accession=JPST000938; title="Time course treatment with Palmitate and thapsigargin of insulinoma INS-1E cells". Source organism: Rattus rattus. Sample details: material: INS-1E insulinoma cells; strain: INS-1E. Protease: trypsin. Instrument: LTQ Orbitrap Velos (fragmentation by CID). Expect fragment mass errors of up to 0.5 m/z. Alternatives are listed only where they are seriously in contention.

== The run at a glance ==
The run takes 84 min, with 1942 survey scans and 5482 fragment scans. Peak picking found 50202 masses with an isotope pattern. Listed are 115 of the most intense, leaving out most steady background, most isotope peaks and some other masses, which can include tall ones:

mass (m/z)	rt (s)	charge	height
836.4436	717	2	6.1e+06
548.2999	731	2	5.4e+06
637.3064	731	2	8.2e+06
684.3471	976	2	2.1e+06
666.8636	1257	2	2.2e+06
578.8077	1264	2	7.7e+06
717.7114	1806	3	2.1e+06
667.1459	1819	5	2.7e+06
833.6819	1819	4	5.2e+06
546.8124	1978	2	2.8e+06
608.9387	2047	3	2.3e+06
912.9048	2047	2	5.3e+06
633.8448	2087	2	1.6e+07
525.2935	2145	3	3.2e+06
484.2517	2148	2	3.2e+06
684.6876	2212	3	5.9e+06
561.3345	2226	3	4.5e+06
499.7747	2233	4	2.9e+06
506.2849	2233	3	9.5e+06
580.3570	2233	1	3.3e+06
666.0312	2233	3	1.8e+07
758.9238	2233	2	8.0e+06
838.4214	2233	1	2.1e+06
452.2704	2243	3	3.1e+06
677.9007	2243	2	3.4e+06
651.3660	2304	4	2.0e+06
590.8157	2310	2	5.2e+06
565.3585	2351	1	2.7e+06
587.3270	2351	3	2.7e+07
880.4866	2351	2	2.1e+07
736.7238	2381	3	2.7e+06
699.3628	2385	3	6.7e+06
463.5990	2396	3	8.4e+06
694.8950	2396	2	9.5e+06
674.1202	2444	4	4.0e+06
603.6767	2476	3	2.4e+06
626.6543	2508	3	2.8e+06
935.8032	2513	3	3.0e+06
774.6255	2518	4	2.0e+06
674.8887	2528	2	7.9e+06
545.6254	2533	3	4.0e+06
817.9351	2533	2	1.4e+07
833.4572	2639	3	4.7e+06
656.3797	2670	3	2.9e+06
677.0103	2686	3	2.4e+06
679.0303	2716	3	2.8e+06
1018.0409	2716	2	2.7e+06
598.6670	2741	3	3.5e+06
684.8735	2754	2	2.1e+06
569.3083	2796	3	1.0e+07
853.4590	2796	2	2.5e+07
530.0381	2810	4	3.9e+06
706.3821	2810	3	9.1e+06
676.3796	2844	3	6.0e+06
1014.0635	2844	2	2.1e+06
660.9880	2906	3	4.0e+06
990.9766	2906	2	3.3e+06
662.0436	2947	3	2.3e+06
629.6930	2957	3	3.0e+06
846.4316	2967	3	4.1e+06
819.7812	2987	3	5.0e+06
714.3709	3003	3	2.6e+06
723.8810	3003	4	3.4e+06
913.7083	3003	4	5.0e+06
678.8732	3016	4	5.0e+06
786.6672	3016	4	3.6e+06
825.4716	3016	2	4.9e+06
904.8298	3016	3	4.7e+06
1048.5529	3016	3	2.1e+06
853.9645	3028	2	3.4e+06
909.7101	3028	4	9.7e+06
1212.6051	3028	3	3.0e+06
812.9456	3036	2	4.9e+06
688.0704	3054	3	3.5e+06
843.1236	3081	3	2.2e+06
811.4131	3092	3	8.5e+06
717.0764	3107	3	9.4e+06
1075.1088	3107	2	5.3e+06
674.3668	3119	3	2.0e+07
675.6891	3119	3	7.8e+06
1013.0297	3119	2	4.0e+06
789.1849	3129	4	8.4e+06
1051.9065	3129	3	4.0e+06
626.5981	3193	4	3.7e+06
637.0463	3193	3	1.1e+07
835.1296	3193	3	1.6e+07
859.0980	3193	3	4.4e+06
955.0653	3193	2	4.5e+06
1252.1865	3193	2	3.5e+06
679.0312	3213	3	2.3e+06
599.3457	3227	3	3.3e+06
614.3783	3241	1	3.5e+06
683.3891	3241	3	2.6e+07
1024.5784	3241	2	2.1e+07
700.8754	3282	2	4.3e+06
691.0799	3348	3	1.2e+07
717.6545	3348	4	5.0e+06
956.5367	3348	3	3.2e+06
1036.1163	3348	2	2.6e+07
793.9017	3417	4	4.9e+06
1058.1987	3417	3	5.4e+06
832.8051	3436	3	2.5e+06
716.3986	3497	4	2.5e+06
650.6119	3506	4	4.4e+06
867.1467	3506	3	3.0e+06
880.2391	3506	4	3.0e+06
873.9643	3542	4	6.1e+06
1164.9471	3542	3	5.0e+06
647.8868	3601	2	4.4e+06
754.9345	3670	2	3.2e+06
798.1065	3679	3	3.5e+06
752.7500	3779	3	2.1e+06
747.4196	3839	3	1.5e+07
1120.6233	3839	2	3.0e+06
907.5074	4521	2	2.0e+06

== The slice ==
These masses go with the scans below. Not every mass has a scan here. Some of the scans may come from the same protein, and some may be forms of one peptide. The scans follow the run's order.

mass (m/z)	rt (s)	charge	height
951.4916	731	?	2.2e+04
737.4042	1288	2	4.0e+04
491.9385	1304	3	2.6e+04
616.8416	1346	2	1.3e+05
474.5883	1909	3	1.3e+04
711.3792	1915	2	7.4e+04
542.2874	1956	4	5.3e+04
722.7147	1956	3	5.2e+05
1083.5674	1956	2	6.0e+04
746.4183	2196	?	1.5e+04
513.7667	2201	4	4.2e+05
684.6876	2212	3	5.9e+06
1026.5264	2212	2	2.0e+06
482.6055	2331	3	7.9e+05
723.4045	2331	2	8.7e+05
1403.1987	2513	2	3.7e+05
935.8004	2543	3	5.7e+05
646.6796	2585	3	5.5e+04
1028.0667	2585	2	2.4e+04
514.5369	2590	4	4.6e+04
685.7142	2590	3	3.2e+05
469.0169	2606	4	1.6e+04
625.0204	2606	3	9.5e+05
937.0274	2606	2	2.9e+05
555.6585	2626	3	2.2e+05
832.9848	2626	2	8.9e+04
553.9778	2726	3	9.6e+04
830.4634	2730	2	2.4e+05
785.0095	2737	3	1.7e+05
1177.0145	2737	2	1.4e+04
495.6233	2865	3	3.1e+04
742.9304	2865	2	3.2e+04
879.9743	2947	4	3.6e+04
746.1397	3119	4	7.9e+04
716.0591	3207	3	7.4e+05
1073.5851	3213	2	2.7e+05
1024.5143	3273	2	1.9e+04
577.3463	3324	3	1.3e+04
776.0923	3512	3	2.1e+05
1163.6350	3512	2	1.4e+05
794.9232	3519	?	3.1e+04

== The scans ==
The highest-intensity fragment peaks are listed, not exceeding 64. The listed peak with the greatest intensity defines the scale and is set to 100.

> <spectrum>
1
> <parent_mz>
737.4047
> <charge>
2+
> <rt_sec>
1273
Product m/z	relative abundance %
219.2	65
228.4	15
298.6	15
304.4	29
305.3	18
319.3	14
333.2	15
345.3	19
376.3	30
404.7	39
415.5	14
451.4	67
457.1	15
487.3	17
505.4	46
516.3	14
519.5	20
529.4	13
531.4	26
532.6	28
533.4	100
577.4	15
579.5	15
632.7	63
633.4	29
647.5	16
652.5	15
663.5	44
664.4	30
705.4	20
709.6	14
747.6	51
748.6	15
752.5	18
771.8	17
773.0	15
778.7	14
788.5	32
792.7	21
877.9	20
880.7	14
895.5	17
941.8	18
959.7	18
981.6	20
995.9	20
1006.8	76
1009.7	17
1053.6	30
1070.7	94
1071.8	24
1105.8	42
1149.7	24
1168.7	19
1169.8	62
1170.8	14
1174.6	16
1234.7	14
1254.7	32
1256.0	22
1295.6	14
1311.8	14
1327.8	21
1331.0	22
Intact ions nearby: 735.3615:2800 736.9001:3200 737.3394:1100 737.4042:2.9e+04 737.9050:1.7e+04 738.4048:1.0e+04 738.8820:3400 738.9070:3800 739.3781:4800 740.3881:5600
What each peak is: 376.3 is a1; 404.7 is b1; 451.4 is y1; 505.4 is a2; 533.4 is b2; 632.7 is b3; 709.6 is y3-18; 747.6 is b4; 748.6 is b4 iso1; 941.8 is y5; 1070.7 is y6; 1071.8 is y6 iso1
Peptide: [iTRAQ8plex]-VEVDM[Oxidation]EK[iTRAQ8plex]
P(correct): 95%

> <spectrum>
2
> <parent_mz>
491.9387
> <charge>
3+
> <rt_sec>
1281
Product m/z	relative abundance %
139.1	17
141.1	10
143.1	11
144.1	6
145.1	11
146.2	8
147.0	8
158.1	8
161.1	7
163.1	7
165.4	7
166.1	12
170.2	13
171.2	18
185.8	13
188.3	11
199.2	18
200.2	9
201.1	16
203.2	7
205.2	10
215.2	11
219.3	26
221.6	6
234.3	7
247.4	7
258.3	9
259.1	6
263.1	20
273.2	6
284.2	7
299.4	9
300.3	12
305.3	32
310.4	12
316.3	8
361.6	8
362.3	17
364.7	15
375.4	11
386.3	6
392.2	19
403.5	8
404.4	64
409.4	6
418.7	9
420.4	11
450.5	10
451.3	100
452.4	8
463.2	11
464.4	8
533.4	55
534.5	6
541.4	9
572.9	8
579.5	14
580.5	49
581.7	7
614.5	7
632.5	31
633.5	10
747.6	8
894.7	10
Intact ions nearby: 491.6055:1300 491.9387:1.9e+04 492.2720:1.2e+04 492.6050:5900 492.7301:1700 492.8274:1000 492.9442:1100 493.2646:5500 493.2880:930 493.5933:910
The same neutral mass as scan 1, at another charge and at about the same time. Recurring here: scan 1's b1, b2, b3, b4 and y1.
What each peak is: 404.4 is b1; 451.3 is y1; 452.4 is y1 iso1; 533.4 is b2; 534.5 is b2 iso1; 580.5 is y2; 614.5 is b3-18; 632.5 is b3; 633.5 is b3 iso1; 747.6 is b4; 894.7 is b5
Peptide: [iTRAQ8plex]-VEVDM[Oxidation]EK[iTRAQ8plex]
P(correct): 98%

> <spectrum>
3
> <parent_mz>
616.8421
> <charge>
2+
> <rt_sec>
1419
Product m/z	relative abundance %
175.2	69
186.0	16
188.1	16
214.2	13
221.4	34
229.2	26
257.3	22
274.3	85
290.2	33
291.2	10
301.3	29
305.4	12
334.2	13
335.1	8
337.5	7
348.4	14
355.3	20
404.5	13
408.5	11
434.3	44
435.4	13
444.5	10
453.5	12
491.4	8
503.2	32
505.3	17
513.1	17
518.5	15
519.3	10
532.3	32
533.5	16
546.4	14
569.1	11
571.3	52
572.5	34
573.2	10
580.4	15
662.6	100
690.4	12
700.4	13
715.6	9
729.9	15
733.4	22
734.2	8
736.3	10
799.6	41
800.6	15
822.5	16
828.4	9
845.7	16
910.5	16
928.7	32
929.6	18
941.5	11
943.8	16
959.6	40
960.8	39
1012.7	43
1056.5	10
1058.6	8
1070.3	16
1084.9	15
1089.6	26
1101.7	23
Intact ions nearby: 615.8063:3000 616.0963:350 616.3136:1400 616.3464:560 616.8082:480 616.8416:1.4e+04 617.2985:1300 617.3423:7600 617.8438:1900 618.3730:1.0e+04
What each peak is: 175.2 is y1; 257.3 is y2-17; 274.3 is y2; 434.3 is b1; 435.4 is b1 iso1; 505.3 is a2; 571.3 is y5; 662.6 is b3; 700.4 is y6; 715.6 is b4-18; 733.4 is b4; 734.2 is b4 iso1; 799.6 is y7; 800.6 is y7 iso1; 941.5 is b6-18; 959.6 is b6; 1058.6 is b7
Peptide: [iTRAQ8plex]-EVEAPEVR
P(correct): 98%

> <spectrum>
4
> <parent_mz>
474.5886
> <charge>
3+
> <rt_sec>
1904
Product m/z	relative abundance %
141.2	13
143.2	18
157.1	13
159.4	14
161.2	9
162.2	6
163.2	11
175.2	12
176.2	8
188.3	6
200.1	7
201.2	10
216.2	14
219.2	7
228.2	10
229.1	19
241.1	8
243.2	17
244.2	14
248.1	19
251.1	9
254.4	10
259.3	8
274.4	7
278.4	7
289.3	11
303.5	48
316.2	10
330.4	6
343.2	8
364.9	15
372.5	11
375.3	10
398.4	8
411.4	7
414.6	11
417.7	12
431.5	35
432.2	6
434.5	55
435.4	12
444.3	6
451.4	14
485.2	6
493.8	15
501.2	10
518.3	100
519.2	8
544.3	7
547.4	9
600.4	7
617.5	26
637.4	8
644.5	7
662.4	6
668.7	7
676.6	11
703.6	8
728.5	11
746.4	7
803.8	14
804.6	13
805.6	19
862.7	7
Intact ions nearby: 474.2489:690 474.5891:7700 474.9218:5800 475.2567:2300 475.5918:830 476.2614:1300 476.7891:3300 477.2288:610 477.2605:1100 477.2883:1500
What each peak is: 175.2 is y1; 303.5 is y2; 431.5 is y3; 434.5 is b1; 435.4 is b1 iso1; 518.3 is y4; 519.2 is y4 iso1; 547.4 is b2; 617.5 is y5; 676.6 is b3; 746.4 is y6; 805.6 is b4
Peptide: [iTRAQ8plex]-ELEEVSQQR
P(correct): 99%

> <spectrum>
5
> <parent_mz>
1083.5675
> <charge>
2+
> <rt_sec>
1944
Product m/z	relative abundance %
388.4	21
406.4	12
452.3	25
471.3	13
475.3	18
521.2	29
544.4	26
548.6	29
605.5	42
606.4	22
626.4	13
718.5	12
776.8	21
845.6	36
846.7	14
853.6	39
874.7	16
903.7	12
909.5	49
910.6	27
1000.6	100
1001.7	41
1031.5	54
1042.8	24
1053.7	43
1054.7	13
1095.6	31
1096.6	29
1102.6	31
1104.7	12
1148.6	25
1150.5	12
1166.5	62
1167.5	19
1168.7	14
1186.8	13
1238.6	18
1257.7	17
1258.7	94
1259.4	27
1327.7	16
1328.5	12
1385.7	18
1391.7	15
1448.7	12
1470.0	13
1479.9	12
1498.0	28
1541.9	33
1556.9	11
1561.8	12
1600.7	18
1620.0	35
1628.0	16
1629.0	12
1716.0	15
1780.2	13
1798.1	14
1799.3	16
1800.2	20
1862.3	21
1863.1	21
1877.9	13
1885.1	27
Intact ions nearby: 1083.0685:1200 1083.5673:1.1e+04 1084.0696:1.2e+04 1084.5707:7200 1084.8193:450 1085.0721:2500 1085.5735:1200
What each peak is: 452.3 is b1; 548.6 is y2; 605.5 is y3; 626.4 is b3; 718.5 is y4; 903.7 is y7; 909.5 is b6; 910.6 is b6 iso1; 1000.6 is y8; 1001.7 is y8 iso1; 1095.6 is b8; 1148.6 is b9-18; 1166.5 is b9; 1167.5 is b9 iso1; 1186.8 is y10; 1257.7 is y11; 1391.7 is b12; 1448.7 is b13; 1561.8 is b14; 1600.7 is b15-18; 1628.0 is y15; 1629.0 is y15 iso1; 1716.0 is b16
Peptide: [iTRAQ8plex]-M[Oxidation]SSPADADAPGAGLGPK[iTRAQ8plex]
P(correct): 99%

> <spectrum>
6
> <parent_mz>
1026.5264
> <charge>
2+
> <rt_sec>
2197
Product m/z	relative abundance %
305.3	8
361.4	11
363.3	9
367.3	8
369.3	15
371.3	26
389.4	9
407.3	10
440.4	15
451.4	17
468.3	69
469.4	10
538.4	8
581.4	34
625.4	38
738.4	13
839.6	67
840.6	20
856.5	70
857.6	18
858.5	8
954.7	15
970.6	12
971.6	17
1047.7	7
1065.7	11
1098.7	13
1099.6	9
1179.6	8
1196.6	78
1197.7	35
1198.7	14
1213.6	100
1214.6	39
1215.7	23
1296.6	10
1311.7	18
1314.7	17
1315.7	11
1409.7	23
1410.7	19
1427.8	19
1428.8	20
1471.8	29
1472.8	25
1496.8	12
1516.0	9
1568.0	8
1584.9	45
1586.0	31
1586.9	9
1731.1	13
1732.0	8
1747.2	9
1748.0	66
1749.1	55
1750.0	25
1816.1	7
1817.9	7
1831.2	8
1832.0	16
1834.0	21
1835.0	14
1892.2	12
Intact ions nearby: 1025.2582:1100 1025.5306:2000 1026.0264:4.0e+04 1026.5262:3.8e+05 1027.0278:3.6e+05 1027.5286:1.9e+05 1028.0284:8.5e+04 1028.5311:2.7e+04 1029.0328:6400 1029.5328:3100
What each peak is: 440.4 is a1; 451.4 is y1; 468.3 is b1; 469.4 is b1 iso1; 538.4 is y2; 581.4 is b2; 625.4 is y3; 738.4 is y4; 839.6 is y5; 840.6 is y5 iso1; 856.5 is b4; 857.6 is b4 iso1; 954.7 is y6; 970.6 is b5; 1065.7 is y7-17; 1098.7 is b6; 1099.6 is b6 iso1; 1179.6 is y8-17; 1196.6 is y8; 1197.7 is y8 iso1; 1213.6 is b7; 1214.6 is b7 iso1; 1296.6 is b8-18; 1311.7 is y9; 1314.7 is b8; 1315.7 is b8 iso1; 1409.7 is b9-18; 1427.8 is b9; 1428.8 is b9 iso1; 1471.8 is y10; 1472.8 is y10 iso1; 1496.8 is b10-18; 1584.9 is y11; 1586.0 is y11 iso1
Peptide: [iTRAQ8plex]-YIC[Carbamidomethyl]DNQDTISSK[iTRAQ8plex]
P(correct): 99%

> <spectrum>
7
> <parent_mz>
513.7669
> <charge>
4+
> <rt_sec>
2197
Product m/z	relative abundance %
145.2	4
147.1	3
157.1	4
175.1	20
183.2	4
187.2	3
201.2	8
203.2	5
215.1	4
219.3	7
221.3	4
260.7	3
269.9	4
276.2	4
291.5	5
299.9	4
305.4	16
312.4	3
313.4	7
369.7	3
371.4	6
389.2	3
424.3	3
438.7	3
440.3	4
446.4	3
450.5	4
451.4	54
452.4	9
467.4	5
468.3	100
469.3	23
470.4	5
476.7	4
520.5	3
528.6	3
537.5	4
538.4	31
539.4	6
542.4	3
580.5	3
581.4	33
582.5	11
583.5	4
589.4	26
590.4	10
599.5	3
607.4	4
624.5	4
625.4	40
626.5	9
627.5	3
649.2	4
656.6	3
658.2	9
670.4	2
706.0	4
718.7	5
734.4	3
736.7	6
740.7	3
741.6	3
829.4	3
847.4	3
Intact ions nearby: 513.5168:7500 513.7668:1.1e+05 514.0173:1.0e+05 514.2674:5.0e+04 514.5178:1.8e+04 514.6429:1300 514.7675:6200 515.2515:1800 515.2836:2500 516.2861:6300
Same neutral mass as scan 6, in a different charge state and at about the same time. Recurring here: scan 6's b1, b2, y1, y2 and y3.
What each peak is: 451.4 is y1; 452.4 is y1 iso1; 468.3 is b1; 469.3 is b1 iso1; 538.4 is y2; 539.4 is y2 iso1; 581.4 is b2; 582.5 is b2 iso1; 625.4 is y3; 626.5 is y3 iso1; 658.2 is b8^2; 741.6 is b3
Peptide: [iTRAQ8plex]-YIC[Carbamidomethyl]DNQDTISSK[iTRAQ8plex]
P(correct): 80%
Other contenders: [iTRAQ8plex]-YIC[Carbamidomethyl]ENQDSISSK[iTRAQ8plex] (confidence 15%)

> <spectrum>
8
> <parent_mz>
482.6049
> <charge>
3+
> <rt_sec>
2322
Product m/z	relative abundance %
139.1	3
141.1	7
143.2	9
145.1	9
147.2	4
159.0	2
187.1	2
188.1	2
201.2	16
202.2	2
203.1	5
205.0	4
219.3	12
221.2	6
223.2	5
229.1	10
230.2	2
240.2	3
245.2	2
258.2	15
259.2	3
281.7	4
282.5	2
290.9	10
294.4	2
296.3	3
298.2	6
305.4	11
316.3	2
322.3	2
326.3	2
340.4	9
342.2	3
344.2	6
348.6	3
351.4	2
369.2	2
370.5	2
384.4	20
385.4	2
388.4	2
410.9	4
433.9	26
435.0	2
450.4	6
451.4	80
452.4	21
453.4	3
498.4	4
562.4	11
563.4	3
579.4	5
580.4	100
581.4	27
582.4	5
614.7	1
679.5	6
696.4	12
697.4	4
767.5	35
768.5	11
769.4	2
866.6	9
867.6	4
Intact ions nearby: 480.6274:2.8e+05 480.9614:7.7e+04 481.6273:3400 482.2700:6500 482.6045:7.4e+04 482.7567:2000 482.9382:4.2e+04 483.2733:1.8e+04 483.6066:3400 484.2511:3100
What each peak is: 290.9 is y2^2; 340.4 is y3^2; 384.4 is b4^2; 433.9 is b5^2; 451.4 is y1; 562.4 is y2-18; 580.4 is y2; 679.5 is y3; 696.4 is b3; 697.4 is b3 iso1; 767.5 is b4; 768.5 is b4 iso1; 866.6 is b5; 867.6 is b5 iso1
Peptide: [iTRAQ8plex]-FEDAVEK[iTRAQ8plex]
P(correct): 99%

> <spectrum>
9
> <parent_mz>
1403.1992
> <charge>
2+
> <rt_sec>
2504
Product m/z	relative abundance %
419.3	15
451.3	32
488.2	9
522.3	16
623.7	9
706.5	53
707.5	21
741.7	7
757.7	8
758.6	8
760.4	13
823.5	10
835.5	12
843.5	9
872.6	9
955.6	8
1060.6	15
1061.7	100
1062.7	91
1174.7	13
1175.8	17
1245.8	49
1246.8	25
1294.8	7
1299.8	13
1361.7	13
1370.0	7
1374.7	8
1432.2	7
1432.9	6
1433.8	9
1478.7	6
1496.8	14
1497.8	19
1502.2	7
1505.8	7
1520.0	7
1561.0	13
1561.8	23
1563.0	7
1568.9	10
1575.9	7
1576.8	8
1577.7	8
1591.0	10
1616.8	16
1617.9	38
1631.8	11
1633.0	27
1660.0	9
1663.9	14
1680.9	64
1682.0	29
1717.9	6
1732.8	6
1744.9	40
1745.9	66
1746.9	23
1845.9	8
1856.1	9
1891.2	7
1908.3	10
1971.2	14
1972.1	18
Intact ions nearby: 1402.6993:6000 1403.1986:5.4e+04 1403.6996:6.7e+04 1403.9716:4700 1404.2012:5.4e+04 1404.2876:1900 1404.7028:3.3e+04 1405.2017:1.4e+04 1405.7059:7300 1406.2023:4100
What each peak is: 419.3 is b1; 451.3 is y1; 706.5 is y4; 823.5 is b5; 835.5 is y5; 1061.7 is y7; 1174.7 is y8; 1245.8 is y9; 1246.8 is y9 iso1; 1374.7 is b10; 1575.9 is y13; 1576.8 is y13 iso1; 1631.8 is b13; 1744.9 is b14
Peptide: [iTRAQ8plex]-NGM[Oxidation]TVLMM[Dioxidation]GSADALPEEPSAK[iTRAQ8plex]
P(correct): 45%
Other contenders: [iTRAQ8plex]-NGM[Oxidation]TVLM[Dioxidation]MGSADALPEEPSAK[iTRAQ8plex] (confidence 40%); none of these (confidence 15%)

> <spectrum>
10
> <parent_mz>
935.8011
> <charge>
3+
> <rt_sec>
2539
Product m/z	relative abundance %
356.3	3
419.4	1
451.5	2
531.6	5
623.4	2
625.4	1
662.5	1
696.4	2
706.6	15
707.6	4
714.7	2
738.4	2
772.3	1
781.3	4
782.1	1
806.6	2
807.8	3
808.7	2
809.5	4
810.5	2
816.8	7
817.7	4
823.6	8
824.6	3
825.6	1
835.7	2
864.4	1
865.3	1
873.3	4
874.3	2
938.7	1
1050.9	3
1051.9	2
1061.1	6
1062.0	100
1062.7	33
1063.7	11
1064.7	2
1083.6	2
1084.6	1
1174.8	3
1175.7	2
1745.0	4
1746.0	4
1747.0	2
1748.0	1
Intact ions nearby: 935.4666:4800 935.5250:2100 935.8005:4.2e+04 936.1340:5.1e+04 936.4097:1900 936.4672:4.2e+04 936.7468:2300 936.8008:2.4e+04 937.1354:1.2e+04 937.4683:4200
What each peak is: 419.4 is b1; 451.5 is y1; 531.6 is y7^2; 623.4 is b3; 706.6 is y4; 707.6 is y4 iso1; 781.3 is b12^2; 816.8 is b13^2; 823.6 is b5; 824.6 is b5 iso1; 835.7 is y5; 873.3 is b14^2; 1050.9 is b17^2; 1174.8 is y8; 1175.7 is y8 iso1; 1745.0 is b14; 1746.0 is b14 iso1
Peptide: [iTRAQ8plex]-NGM[Oxidation]TVLM[Dioxidation]MGSADALPEEPSAK[iTRAQ8plex]
P(correct): 15%
Other contenders: [iTRAQ8plex]-NGM[Oxidation]TVLMM[Dioxidation]GSADALPEEPSAK[iTRAQ8plex] (confidence 15%); none of these (confidence 70%)

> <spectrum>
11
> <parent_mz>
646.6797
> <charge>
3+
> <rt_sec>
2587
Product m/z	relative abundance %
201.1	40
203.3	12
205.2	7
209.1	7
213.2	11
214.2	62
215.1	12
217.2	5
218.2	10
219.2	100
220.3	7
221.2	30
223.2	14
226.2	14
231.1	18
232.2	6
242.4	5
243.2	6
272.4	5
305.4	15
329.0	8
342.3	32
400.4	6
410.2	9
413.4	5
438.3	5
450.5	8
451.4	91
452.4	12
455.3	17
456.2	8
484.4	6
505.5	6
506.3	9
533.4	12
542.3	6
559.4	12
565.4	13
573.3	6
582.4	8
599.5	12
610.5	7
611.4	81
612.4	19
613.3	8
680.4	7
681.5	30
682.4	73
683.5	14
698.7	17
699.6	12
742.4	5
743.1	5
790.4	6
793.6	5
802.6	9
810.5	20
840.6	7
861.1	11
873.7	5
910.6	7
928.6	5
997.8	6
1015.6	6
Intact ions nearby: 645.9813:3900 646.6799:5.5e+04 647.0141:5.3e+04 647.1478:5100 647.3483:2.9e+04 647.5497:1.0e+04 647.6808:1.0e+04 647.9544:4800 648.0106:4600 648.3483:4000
What each peak is: 214.2 is b2; 226.2 is y1^2; 342.3 is b3; 400.4 is b8^2; 438.3 is b4-17; 451.4 is y1; 452.4 is y1 iso1; 455.3 is b4; 582.4 is b6-17; 599.5 is b6; 611.4 is y2; 612.4 is y2 iso1; 680.4 is b7-18; 682.4 is y3; 683.5 is y3 iso1; 742.4 is y11^2; 793.6 is y4-17; 810.5 is y4; 928.6 is b9; 1015.6 is b10
Peptide: VNQIGSVTESLQAC[Carbamidomethyl]K[iTRAQ8plex]
P(correct): 75%
Other contenders: VNQIGSVTESIQAC[Carbamidomethyl]K[iTRAQ8plex] (confidence 25%)

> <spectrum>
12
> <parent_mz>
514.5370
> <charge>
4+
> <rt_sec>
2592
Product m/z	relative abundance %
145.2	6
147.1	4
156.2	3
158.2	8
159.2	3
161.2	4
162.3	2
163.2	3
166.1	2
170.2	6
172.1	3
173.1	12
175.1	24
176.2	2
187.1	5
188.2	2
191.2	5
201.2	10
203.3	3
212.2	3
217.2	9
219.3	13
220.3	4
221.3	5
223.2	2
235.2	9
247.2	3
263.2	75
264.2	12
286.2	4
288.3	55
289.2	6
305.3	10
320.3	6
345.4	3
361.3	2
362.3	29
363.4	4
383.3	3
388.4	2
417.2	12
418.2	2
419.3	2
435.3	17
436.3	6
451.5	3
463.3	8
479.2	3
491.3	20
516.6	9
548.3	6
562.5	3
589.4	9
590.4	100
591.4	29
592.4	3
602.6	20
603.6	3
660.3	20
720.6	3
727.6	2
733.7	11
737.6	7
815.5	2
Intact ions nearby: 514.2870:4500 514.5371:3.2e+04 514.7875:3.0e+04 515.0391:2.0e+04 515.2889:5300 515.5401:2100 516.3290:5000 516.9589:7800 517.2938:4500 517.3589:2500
What each peak is: 158.2 is y1-17; 175.1 is y1; 288.3 is y2; 362.3 is b1; 363.4 is b1 iso1; 463.3 is a2; 491.3 is b2; 516.6 is y6^2; 590.4 is b3; 591.4 is b3 iso1; 602.6 is y8^2; 660.3 is y9^2; 733.7 is y10^2
Peptide: [iTRAQ8plex]-GEVFDGDPDK[iTRAQ8plex]VLR
P(correct): 98%

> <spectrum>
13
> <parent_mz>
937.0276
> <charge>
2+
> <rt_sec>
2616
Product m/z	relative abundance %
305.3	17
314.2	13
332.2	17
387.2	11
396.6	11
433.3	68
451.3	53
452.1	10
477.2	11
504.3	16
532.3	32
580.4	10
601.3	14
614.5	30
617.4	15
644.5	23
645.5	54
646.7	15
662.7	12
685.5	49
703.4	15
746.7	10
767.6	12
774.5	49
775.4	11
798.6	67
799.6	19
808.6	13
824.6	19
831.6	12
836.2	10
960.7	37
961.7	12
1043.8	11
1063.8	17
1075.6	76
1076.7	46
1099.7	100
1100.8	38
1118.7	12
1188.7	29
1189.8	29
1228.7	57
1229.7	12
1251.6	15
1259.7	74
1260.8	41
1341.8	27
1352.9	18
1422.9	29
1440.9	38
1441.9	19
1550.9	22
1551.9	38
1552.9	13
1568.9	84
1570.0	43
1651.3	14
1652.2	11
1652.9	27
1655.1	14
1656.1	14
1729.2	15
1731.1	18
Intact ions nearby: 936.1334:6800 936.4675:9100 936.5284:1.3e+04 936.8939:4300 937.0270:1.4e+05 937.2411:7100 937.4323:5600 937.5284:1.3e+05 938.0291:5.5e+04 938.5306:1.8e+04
What each peak is: 433.3 is b1; 451.3 is y1; 504.3 is a2; 532.3 is b2; 614.5 is y2; 617.4 is a3; 645.5 is b3; 685.5 is y3; 774.5 is b4; 775.4 is b4 iso1; 798.6 is y4; 799.6 is y4 iso1; 831.6 is b5; 1075.6 is b7; 1076.7 is b7 iso1; 1099.7 is y7; 1100.8 is y7 iso1; 1188.7 is b8; 1228.7 is y8; 1229.7 is y8 iso1; 1259.7 is b9; 1260.8 is b9 iso1; 1341.8 is y9; 1422.9 is b10 or y10-18; 1440.9 is y10; 1441.9 is y10 iso1
Peptide: [iTRAQ8plex]-QVLEGEDIAYK[iTRAQ8plex]
P(correct): 99%

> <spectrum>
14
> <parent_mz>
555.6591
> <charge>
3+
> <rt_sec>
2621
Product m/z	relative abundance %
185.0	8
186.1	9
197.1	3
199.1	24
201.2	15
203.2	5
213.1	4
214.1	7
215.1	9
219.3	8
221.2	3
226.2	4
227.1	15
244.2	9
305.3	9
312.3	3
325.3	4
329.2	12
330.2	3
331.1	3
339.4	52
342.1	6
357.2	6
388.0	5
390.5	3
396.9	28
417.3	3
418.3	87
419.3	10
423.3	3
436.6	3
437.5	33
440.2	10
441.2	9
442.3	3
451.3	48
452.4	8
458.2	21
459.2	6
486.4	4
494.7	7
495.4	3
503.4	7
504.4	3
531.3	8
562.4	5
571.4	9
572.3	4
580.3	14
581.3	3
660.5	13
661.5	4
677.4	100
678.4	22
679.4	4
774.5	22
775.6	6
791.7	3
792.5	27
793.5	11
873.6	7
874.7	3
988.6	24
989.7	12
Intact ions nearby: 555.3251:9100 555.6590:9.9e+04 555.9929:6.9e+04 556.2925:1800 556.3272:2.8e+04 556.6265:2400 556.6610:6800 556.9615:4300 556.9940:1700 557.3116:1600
What each peak is: 226.2 is y1^2; 339.4 is y3^2; 396.9 is y4^2; 418.3 is b1; 419.3 is b1 iso1; 437.5 is b5^2; 451.3 is y1; 452.4 is y1 iso1; 562.4 is y2-18; 580.3 is y2; 581.3 is y2 iso1; 660.5 is b3; 661.5 is b3 iso1; 677.4 is y3; 678.4 is y3 iso1; 774.5 is b4; 775.6 is b4 iso1; 792.5 is y4; 793.5 is y4 iso1; 873.6 is b5; 874.7 is b5 iso1; 988.6 is b6; 989.7 is b6 iso1
Peptide: [iTRAQ8plex]-LIENVDPEK[iTRAQ8plex]
P(correct): 99%

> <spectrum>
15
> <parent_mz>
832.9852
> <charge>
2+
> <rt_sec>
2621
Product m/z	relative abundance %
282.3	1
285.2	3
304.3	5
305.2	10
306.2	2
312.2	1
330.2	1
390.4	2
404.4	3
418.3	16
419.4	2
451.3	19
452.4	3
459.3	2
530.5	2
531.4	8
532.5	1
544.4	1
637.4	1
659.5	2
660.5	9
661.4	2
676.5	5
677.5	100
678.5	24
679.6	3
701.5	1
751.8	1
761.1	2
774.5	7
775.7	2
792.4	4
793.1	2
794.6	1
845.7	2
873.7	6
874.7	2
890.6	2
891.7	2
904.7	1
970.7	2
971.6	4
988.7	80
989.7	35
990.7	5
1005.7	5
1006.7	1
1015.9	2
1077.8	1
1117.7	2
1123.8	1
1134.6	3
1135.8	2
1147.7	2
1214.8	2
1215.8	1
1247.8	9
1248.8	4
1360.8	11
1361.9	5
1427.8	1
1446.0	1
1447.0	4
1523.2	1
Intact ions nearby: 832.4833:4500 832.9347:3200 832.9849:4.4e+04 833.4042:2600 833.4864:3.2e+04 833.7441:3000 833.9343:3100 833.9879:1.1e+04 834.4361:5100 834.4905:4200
Same neutral mass as scan 14, in a different charge state and at about the same time. Recurring here: that scan's b1, b3, b5, b6, y1, y3 and y4.
What each peak is: 418.3 is b1; 419.4 is b1 iso1; 451.3 is y1; 452.4 is y1 iso1; 531.4 is b2; 532.5 is b2 iso1; 660.5 is b3; 661.4 is b3 iso1; 677.5 is y3; 678.5 is y3 iso1; 792.4 is y4; 873.7 is b5; 874.7 is b5 iso1; 971.6 is b6-17; 988.7 is b6; 989.7 is b6 iso1; 1005.7 is y6; 1006.7 is y6 iso1; 1134.6 is y7; 1135.8 is y7 iso1; 1247.8 is y8; 1248.8 is y8 iso1
Peptide: [iTRAQ8plex]-LIENVDPEK[iTRAQ8plex]
P(correct): 99%

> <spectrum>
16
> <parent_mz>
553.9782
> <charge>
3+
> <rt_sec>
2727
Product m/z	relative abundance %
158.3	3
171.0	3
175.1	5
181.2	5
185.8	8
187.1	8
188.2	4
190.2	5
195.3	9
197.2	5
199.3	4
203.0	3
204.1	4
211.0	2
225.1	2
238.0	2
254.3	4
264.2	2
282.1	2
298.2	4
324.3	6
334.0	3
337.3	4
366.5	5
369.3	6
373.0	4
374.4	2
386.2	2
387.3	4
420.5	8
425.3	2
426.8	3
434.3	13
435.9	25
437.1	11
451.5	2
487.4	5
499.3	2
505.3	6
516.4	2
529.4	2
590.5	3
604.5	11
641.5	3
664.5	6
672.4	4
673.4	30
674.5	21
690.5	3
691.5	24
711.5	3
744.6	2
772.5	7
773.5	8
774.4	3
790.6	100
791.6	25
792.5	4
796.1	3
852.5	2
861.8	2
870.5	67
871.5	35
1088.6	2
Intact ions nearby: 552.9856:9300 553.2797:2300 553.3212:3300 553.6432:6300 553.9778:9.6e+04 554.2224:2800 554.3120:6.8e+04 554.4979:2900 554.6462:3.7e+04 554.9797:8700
What each peak is: 175.1 is y1; 387.3 is y7^2; 420.5 is b1; 434.3 is y4; 435.9 is y8^2; 604.5 is b3; 664.5 is b10^2; 673.4 is b4-18; 691.5 is b4; 772.5 is b5-18; 773.5 is y7; 774.4 is y7 iso1; 790.6 is b5; 791.6 is b5 iso1; 870.5 is y8; 871.5 is y8 iso1
Peptide: [iTRAQ8plex]-DLASVPPELTASR
P(correct): 99%

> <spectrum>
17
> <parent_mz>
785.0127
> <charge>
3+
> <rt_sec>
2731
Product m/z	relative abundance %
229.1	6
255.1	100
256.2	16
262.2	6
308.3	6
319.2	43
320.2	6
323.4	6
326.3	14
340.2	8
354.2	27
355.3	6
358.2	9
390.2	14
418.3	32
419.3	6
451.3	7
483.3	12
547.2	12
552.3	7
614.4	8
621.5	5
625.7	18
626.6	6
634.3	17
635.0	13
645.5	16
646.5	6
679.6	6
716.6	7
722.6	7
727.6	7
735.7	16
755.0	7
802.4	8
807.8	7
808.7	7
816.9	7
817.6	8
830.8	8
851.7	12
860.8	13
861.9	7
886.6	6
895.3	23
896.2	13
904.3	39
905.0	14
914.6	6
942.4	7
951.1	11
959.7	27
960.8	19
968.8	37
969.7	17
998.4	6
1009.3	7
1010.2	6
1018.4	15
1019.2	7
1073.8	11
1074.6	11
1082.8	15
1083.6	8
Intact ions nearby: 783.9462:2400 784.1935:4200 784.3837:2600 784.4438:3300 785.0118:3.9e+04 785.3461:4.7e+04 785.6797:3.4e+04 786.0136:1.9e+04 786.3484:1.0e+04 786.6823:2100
What each peak is: 319.2 is b2; 323.4 is y5^2; 390.2 is a3; 418.3 is b3; 419.3 is b3 iso1; 547.2 is b4; 634.3 is b5; 645.5 is y5; 646.5 is y5 iso1; 735.7 is y12^2; 816.9 is y13^2; 860.8 is y14^2; 904.3 is y15^2; 968.8 is y16^2; 1018.4 is y17^2; 1082.8 is y18^2
Peptide: [Acetyl]-M[Oxidation]EVESSYSDFISC[Carbamidomethyl]DRTGRR
P(correct): 90%

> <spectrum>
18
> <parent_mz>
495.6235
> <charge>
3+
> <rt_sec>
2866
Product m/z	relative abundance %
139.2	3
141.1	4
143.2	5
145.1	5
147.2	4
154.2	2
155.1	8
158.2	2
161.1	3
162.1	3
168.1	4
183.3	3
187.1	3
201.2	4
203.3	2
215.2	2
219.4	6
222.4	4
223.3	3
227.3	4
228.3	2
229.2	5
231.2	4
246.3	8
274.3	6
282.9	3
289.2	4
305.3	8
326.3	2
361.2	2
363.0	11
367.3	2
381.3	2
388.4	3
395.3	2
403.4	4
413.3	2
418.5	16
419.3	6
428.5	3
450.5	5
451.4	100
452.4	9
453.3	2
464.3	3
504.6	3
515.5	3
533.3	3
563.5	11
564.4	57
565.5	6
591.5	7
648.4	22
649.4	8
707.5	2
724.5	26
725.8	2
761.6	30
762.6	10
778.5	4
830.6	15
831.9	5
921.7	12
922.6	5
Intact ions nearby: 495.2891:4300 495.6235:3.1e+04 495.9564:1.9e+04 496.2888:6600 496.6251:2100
What each peak is: 363.0 is y3^2; 381.3 is b4^2; 418.5 is b1; 451.4 is y1; 452.4 is y1 iso1; 515.5 is b2-18; 533.3 is b2; 564.4 is y2; 565.5 is y2 iso1; 648.4 is b3; 649.4 is b3 iso1; 707.5 is y3-17; 724.5 is y3; 761.6 is b4; 762.6 is b4 iso1; 921.7 is b5; 922.6 is b5 iso1
Peptide: [iTRAQ8plex]-LDDIC[Carbamidomethyl]LK[iTRAQ8plex]
P(correct): 95%

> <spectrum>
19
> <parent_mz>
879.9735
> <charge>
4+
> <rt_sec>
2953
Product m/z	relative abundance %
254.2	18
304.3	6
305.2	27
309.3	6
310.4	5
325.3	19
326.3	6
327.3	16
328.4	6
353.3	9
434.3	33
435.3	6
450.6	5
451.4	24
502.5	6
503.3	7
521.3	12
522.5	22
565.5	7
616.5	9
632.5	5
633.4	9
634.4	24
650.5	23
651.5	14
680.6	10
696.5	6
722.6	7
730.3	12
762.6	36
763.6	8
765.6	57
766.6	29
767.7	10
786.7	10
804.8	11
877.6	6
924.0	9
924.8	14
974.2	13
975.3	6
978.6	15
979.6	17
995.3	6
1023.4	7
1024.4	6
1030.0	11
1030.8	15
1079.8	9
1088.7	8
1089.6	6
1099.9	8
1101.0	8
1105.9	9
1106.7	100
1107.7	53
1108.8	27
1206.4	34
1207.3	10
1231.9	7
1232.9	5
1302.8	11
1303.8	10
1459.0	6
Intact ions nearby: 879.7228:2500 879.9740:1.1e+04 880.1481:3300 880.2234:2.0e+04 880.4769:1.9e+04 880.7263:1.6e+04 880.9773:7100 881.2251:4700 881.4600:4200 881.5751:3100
What each peak is: 434.3 is b1; 435.3 is b1 iso1; 451.4 is y1; 503.3 is b2-18; 521.3 is b2; 522.5 is y2; 616.5 is b3-18; 632.5 is y3-18; 633.4 is y3-17; 634.4 is b3; 650.5 is y3; 680.6 is b10^2; 730.3 is b11^2; 762.6 is b4; 763.6 is b4 iso1; 765.6 is y4; 766.6 is y4 iso1; 786.7 is b12^2 or y8^2; 804.8 is y16^3; 877.6 is b5; 924.0 is y10^2; 978.6 is b6; 979.6 is y6; 1030.0 is y12^2; 1079.8 is y13^2; 1088.7 is b7-18; 1106.7 is b7; 1107.7 is b7 iso1; 1206.4 is y16^2; 1302.8 is b9; 1303.8 is b9 iso1; 1459.0 is b11
Peptide: [iTRAQ8plex]-ESLQDTQPVGVLVDC[Carbamidomethyl]C[Carbamidomethyl]K[iTRAQ8plex]TLDQAK[iTRAQ8plex]
P(correct): 99%

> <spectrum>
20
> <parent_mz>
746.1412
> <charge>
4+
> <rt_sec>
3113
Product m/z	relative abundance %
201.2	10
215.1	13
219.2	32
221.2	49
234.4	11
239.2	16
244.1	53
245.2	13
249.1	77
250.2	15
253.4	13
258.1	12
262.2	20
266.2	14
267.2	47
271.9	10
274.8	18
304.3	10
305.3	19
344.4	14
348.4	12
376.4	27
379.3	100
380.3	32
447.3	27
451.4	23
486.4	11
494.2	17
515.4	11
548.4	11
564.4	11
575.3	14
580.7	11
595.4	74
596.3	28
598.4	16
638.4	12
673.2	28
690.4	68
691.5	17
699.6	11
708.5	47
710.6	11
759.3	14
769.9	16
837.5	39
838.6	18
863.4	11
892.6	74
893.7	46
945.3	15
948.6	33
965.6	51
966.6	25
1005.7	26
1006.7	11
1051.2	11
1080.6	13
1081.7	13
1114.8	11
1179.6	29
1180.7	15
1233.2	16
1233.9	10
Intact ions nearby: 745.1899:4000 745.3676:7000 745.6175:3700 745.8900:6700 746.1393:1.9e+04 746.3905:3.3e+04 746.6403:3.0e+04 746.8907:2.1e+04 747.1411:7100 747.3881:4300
What each peak is: 304.3 is y2-18; 305.3 is y2-17; 348.4 is a1; 376.4 is b1; 379.3 is y3; 380.3 is y3 iso1; 447.3 is b2; 494.2 is y4; 575.3 is b3; 595.4 is y5; 596.3 is y5 iso1; 690.4 is b4; 691.5 is b4 iso1; 708.5 is y6; 837.5 is y7; 838.6 is y7 iso1; 892.6 is b6; 893.7 is b6 iso1; 948.6 is y8-17; 965.6 is y8; 966.6 is y8 iso1; 1005.7 is b7; 1006.7 is b7 iso1; 1080.6 is y9; 1179.6 is y10; 1180.7 is y10 iso1
Peptide: [iTRAQ8plex]-AAQDSDLVK[iTRAQ8plex]HEVDQELTDGFR
P(correct): 99%

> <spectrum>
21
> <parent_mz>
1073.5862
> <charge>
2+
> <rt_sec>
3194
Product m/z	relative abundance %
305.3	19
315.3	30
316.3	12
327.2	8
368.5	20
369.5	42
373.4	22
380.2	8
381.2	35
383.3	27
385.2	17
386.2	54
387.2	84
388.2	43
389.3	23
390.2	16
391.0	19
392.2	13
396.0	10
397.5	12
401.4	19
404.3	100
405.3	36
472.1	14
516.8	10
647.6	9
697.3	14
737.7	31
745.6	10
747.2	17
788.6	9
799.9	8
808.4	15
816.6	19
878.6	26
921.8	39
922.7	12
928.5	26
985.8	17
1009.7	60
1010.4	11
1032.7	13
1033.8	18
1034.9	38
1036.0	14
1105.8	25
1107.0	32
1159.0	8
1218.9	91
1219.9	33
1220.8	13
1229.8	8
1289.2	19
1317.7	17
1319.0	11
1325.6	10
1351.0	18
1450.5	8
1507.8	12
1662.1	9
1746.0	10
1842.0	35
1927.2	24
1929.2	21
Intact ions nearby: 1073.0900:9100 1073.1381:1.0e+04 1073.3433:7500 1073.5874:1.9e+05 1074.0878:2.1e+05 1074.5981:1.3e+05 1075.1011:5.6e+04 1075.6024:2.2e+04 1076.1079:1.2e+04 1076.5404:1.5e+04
What each peak is: 697.3 is y6; 737.7 is b1; 921.8 is b3; 922.7 is b3 iso1; 928.5 is y8; 1034.9 is b4; 1036.0 is b4 iso1; 1105.8 is b5; 1218.9 is b6; 1219.9 is b6 iso1; 1351.0 is a7
Peptide: [iTRAQ8plex]-K[iTRAQ8plex]ALLAIC[Carbamidomethyl]AGDVEDY
P(correct): 90%

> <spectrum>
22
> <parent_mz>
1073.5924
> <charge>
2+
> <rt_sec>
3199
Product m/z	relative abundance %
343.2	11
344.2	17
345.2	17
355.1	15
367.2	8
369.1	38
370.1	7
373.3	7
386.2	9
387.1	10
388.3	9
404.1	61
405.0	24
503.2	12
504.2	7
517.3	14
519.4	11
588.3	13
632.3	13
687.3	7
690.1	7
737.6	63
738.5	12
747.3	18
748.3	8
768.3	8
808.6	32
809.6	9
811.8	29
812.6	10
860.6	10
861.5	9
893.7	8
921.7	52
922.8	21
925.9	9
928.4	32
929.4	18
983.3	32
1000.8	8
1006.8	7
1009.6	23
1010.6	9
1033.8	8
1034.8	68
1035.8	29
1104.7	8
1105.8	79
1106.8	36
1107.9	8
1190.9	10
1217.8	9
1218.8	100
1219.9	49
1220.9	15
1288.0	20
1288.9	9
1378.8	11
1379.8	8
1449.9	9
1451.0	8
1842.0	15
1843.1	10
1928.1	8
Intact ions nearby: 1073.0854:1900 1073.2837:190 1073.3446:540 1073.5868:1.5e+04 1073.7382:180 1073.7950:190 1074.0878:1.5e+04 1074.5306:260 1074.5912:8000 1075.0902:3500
The same precursor as scan 21 and at about the same time. Recurring here: scan 21's b1, b3, b4, b5, b6 and y8.
What each peak is: 690.1 is b7^2; 737.6 is b1; 738.5 is b1 iso1; 768.3 is y7; 808.6 is b2; 809.6 is b2 iso1; 811.8 is b10^2; 893.7 is a3; 921.7 is b3; 922.8 is b3 iso1; 925.9 is b12^2; 928.4 is y8; 929.4 is y8 iso1; 983.3 is b13^2; 1006.8 is a4; 1034.8 is b4; 1035.8 is b4 iso1; 1105.8 is b5; 1106.8 is b5 iso1; 1190.9 is a6; 1218.8 is b6; 1219.9 is b6 iso1; 1378.8 is b7; 1379.8 is b7 iso1; 1449.9 is b8; 1451.0 is b8 iso1
Peptide: [iTRAQ8plex]-K[iTRAQ8plex]ALLAIC[Carbamidomethyl]AGDVEDY
P(correct): 90%

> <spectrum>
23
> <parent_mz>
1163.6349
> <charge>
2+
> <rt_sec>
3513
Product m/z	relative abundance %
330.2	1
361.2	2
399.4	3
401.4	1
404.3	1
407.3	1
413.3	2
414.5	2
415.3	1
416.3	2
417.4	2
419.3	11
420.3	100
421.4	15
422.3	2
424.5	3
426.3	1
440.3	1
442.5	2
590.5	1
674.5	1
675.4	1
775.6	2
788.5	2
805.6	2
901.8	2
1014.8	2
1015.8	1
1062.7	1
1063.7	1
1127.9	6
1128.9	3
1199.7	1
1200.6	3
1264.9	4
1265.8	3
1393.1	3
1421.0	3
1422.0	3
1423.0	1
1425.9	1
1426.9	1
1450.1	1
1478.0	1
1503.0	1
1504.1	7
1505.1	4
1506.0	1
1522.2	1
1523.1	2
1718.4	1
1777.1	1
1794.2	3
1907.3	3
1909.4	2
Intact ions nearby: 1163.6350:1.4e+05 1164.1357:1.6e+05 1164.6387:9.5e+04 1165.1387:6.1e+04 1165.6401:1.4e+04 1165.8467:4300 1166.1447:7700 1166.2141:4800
What each peak is: 420.3 is b1; 421.4 is b1 iso1; 590.5 is b3; 805.6 is y7; 1014.8 is b7; 1015.8 is b7 iso1; 1127.9 is b8; 1128.9 is b8 iso1; 1264.9 is b9; 1265.8 is b9 iso1; 1393.1 is a11; 1421.0 is b11; 1422.0 is b11 iso1; 1504.1 is b12-18; 1794.2 is y17; 1907.3 is y18
Peptide: [iTRAQ8plex]-DLGPTLLIHGVTPVTC[Carbamidomethyl]TDL
P(correct): 99%

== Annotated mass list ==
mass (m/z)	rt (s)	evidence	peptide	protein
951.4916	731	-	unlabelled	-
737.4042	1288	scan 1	[iTRAQ8plex]-VEVDM[Oxidation]EK[iTRAQ8plex]	Nsf (or a close relative)
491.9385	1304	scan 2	[iTRAQ8plex]-VEVDM[Oxidation]EK[iTRAQ8plex]	Nsf (or a close relative)
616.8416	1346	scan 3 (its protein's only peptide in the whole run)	[iTRAQ8plex]-EVEAPEVR	Trappc14 (rests on one peptide)
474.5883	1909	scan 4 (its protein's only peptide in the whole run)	[iTRAQ8plex]-ELEEVSQQR	Vps54 (rests on one peptide)
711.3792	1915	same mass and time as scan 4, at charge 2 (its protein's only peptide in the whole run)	[iTRAQ8plex]-ELEEVSQQR	Vps54 (rests on one peptide)
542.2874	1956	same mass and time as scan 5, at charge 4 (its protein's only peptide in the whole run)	[iTRAQ8plex]-M[Oxidation]SSPADADAPGAGLGPK[iTRAQ8plex]	Vav2 (rests on one peptide)
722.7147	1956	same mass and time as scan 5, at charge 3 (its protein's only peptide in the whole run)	[iTRAQ8plex]-M[Oxidation]SSPADADAPGAGLGPK[iTRAQ8plex]	Vav2 (rests on one peptide)
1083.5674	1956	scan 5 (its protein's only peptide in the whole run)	[iTRAQ8plex]-M[Oxidation]SSPADADAPGAGLGPK[iTRAQ8plex]	Vav2 (rests on one peptide)
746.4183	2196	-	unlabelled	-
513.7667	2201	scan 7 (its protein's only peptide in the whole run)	[iTRAQ8plex]-YIC[Carbamidomethyl]DNQDTISSK[iTRAQ8plex] (uncertain)	ALB of Bos taurus, a contaminant, if the peptide is right (rests on one peptide)
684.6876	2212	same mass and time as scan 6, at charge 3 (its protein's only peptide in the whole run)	[iTRAQ8plex]-YIC[Carbamidomethyl]DNQDTISSK[iTRAQ8plex]	ALB of Bos taurus, a contaminant (rests on one peptide)
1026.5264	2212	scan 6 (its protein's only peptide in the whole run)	[iTRAQ8plex]-YIC[Carbamidomethyl]DNQDTISSK[iTRAQ8plex]	ALB of Bos taurus, a contaminant (rests on one peptide)
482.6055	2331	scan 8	[iTRAQ8plex]-FEDAVEK[iTRAQ8plex]	Copa
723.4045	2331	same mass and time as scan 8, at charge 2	[iTRAQ8plex]-FEDAVEK[iTRAQ8plex]	Copa
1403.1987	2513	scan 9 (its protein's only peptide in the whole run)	[iTRAQ8plex]-NGM[Oxidation]TVLMM[Dioxidation]GSADALPEEPSAK[iTRAQ8plex] (site uncertain)	Usp14 (rests on one peptide)
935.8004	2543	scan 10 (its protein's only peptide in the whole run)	[iTRAQ8plex]-NGM[Oxidation]TVLM[Dioxidation]MGSADALPEEPSAK[iTRAQ8plex] (only a guess)	Usp14, if the peptide is right (rests on one peptide)
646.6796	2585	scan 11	VNQIGSVTESLQAC[Carbamidomethyl]K[iTRAQ8plex] (I or L uncertain)	Eno1 (or a close relative)
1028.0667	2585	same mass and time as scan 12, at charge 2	[iTRAQ8plex]-GEVFDGDPDK[iTRAQ8plex]VLR	Timm44
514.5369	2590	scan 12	[iTRAQ8plex]-GEVFDGDPDK[iTRAQ8plex]VLR	Timm44
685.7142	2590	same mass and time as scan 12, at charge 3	[iTRAQ8plex]-GEVFDGDPDK[iTRAQ8plex]VLR	Timm44
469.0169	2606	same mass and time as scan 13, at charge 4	[iTRAQ8plex]-QVLEGEDIAYK[iTRAQ8plex]	Lmnb2
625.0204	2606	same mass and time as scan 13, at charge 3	[iTRAQ8plex]-QVLEGEDIAYK[iTRAQ8plex]	Lmnb2
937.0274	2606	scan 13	[iTRAQ8plex]-QVLEGEDIAYK[iTRAQ8plex]	Lmnb2
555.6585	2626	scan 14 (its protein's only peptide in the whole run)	[iTRAQ8plex]-LIENVDPEK[iTRAQ8plex]	Napg (rests on one peptide)
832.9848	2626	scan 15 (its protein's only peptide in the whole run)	[iTRAQ8plex]-LIENVDPEK[iTRAQ8plex]	Napg (rests on one peptide)
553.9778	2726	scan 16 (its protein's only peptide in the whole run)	[iTRAQ8plex]-DLASVPPELTASR	Dvl3 (rests on one peptide)
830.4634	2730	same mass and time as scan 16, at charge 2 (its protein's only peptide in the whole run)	[iTRAQ8plex]-DLASVPPELTASR	Dvl3 (rests on one peptide)
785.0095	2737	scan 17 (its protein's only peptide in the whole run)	[Acetyl]-M[Oxidation]EVESSYSDFISC[Carbamidomethyl]DRTGRR	Pkig (rests on one peptide)
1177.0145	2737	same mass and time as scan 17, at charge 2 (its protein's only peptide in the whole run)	[Acetyl]-M[Oxidation]EVESSYSDFISC[Carbamidomethyl]DRTGRR	Pkig (rests on one peptide)
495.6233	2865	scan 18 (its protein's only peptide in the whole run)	[iTRAQ8plex]-LDDIC[Carbamidomethyl]LK[iTRAQ8plex]	Camsap1 (rests on one peptide)
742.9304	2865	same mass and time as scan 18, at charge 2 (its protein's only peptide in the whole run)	[iTRAQ8plex]-LDDIC[Carbamidomethyl]LK[iTRAQ8plex]	Camsap1 (rests on one peptide)
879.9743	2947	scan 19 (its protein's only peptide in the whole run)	[iTRAQ8plex]-ESLQDTQPVGVLVDC[Carbamidomethyl]C[Carbamidomethyl]K[iTRAQ8plex]TLDQAK[iTRAQ8plex]	Nat10 (rests on one peptide)
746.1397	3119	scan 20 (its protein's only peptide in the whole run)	[iTRAQ8plex]-AAQDSDLVK[iTRAQ8plex]HEVDQELTDGFR	Tor1aip1 (rests on one peptide)
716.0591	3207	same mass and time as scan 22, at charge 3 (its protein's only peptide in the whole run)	[iTRAQ8plex]-K[iTRAQ8plex]ALLAIC[Carbamidomethyl]AGDVEDY	Anxa10 (rests on one peptide)
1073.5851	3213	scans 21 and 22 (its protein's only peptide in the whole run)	[iTRAQ8plex]-K[iTRAQ8plex]ALLAIC[Carbamidomethyl]AGDVEDY	Anxa10 (rests on one peptide)
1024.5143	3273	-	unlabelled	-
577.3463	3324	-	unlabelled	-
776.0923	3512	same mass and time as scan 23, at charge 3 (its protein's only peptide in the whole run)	[iTRAQ8plex]-DLGPTLLIHGVTPVTC[Carbamidomethyl]TDL	Slc12a9 (rests on one peptide)
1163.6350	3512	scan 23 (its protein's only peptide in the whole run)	[iTRAQ8plex]-DLGPTLLIHGVTPVTC[Carbamidomethyl]TDL	Slc12a9 (rests on one peptide)
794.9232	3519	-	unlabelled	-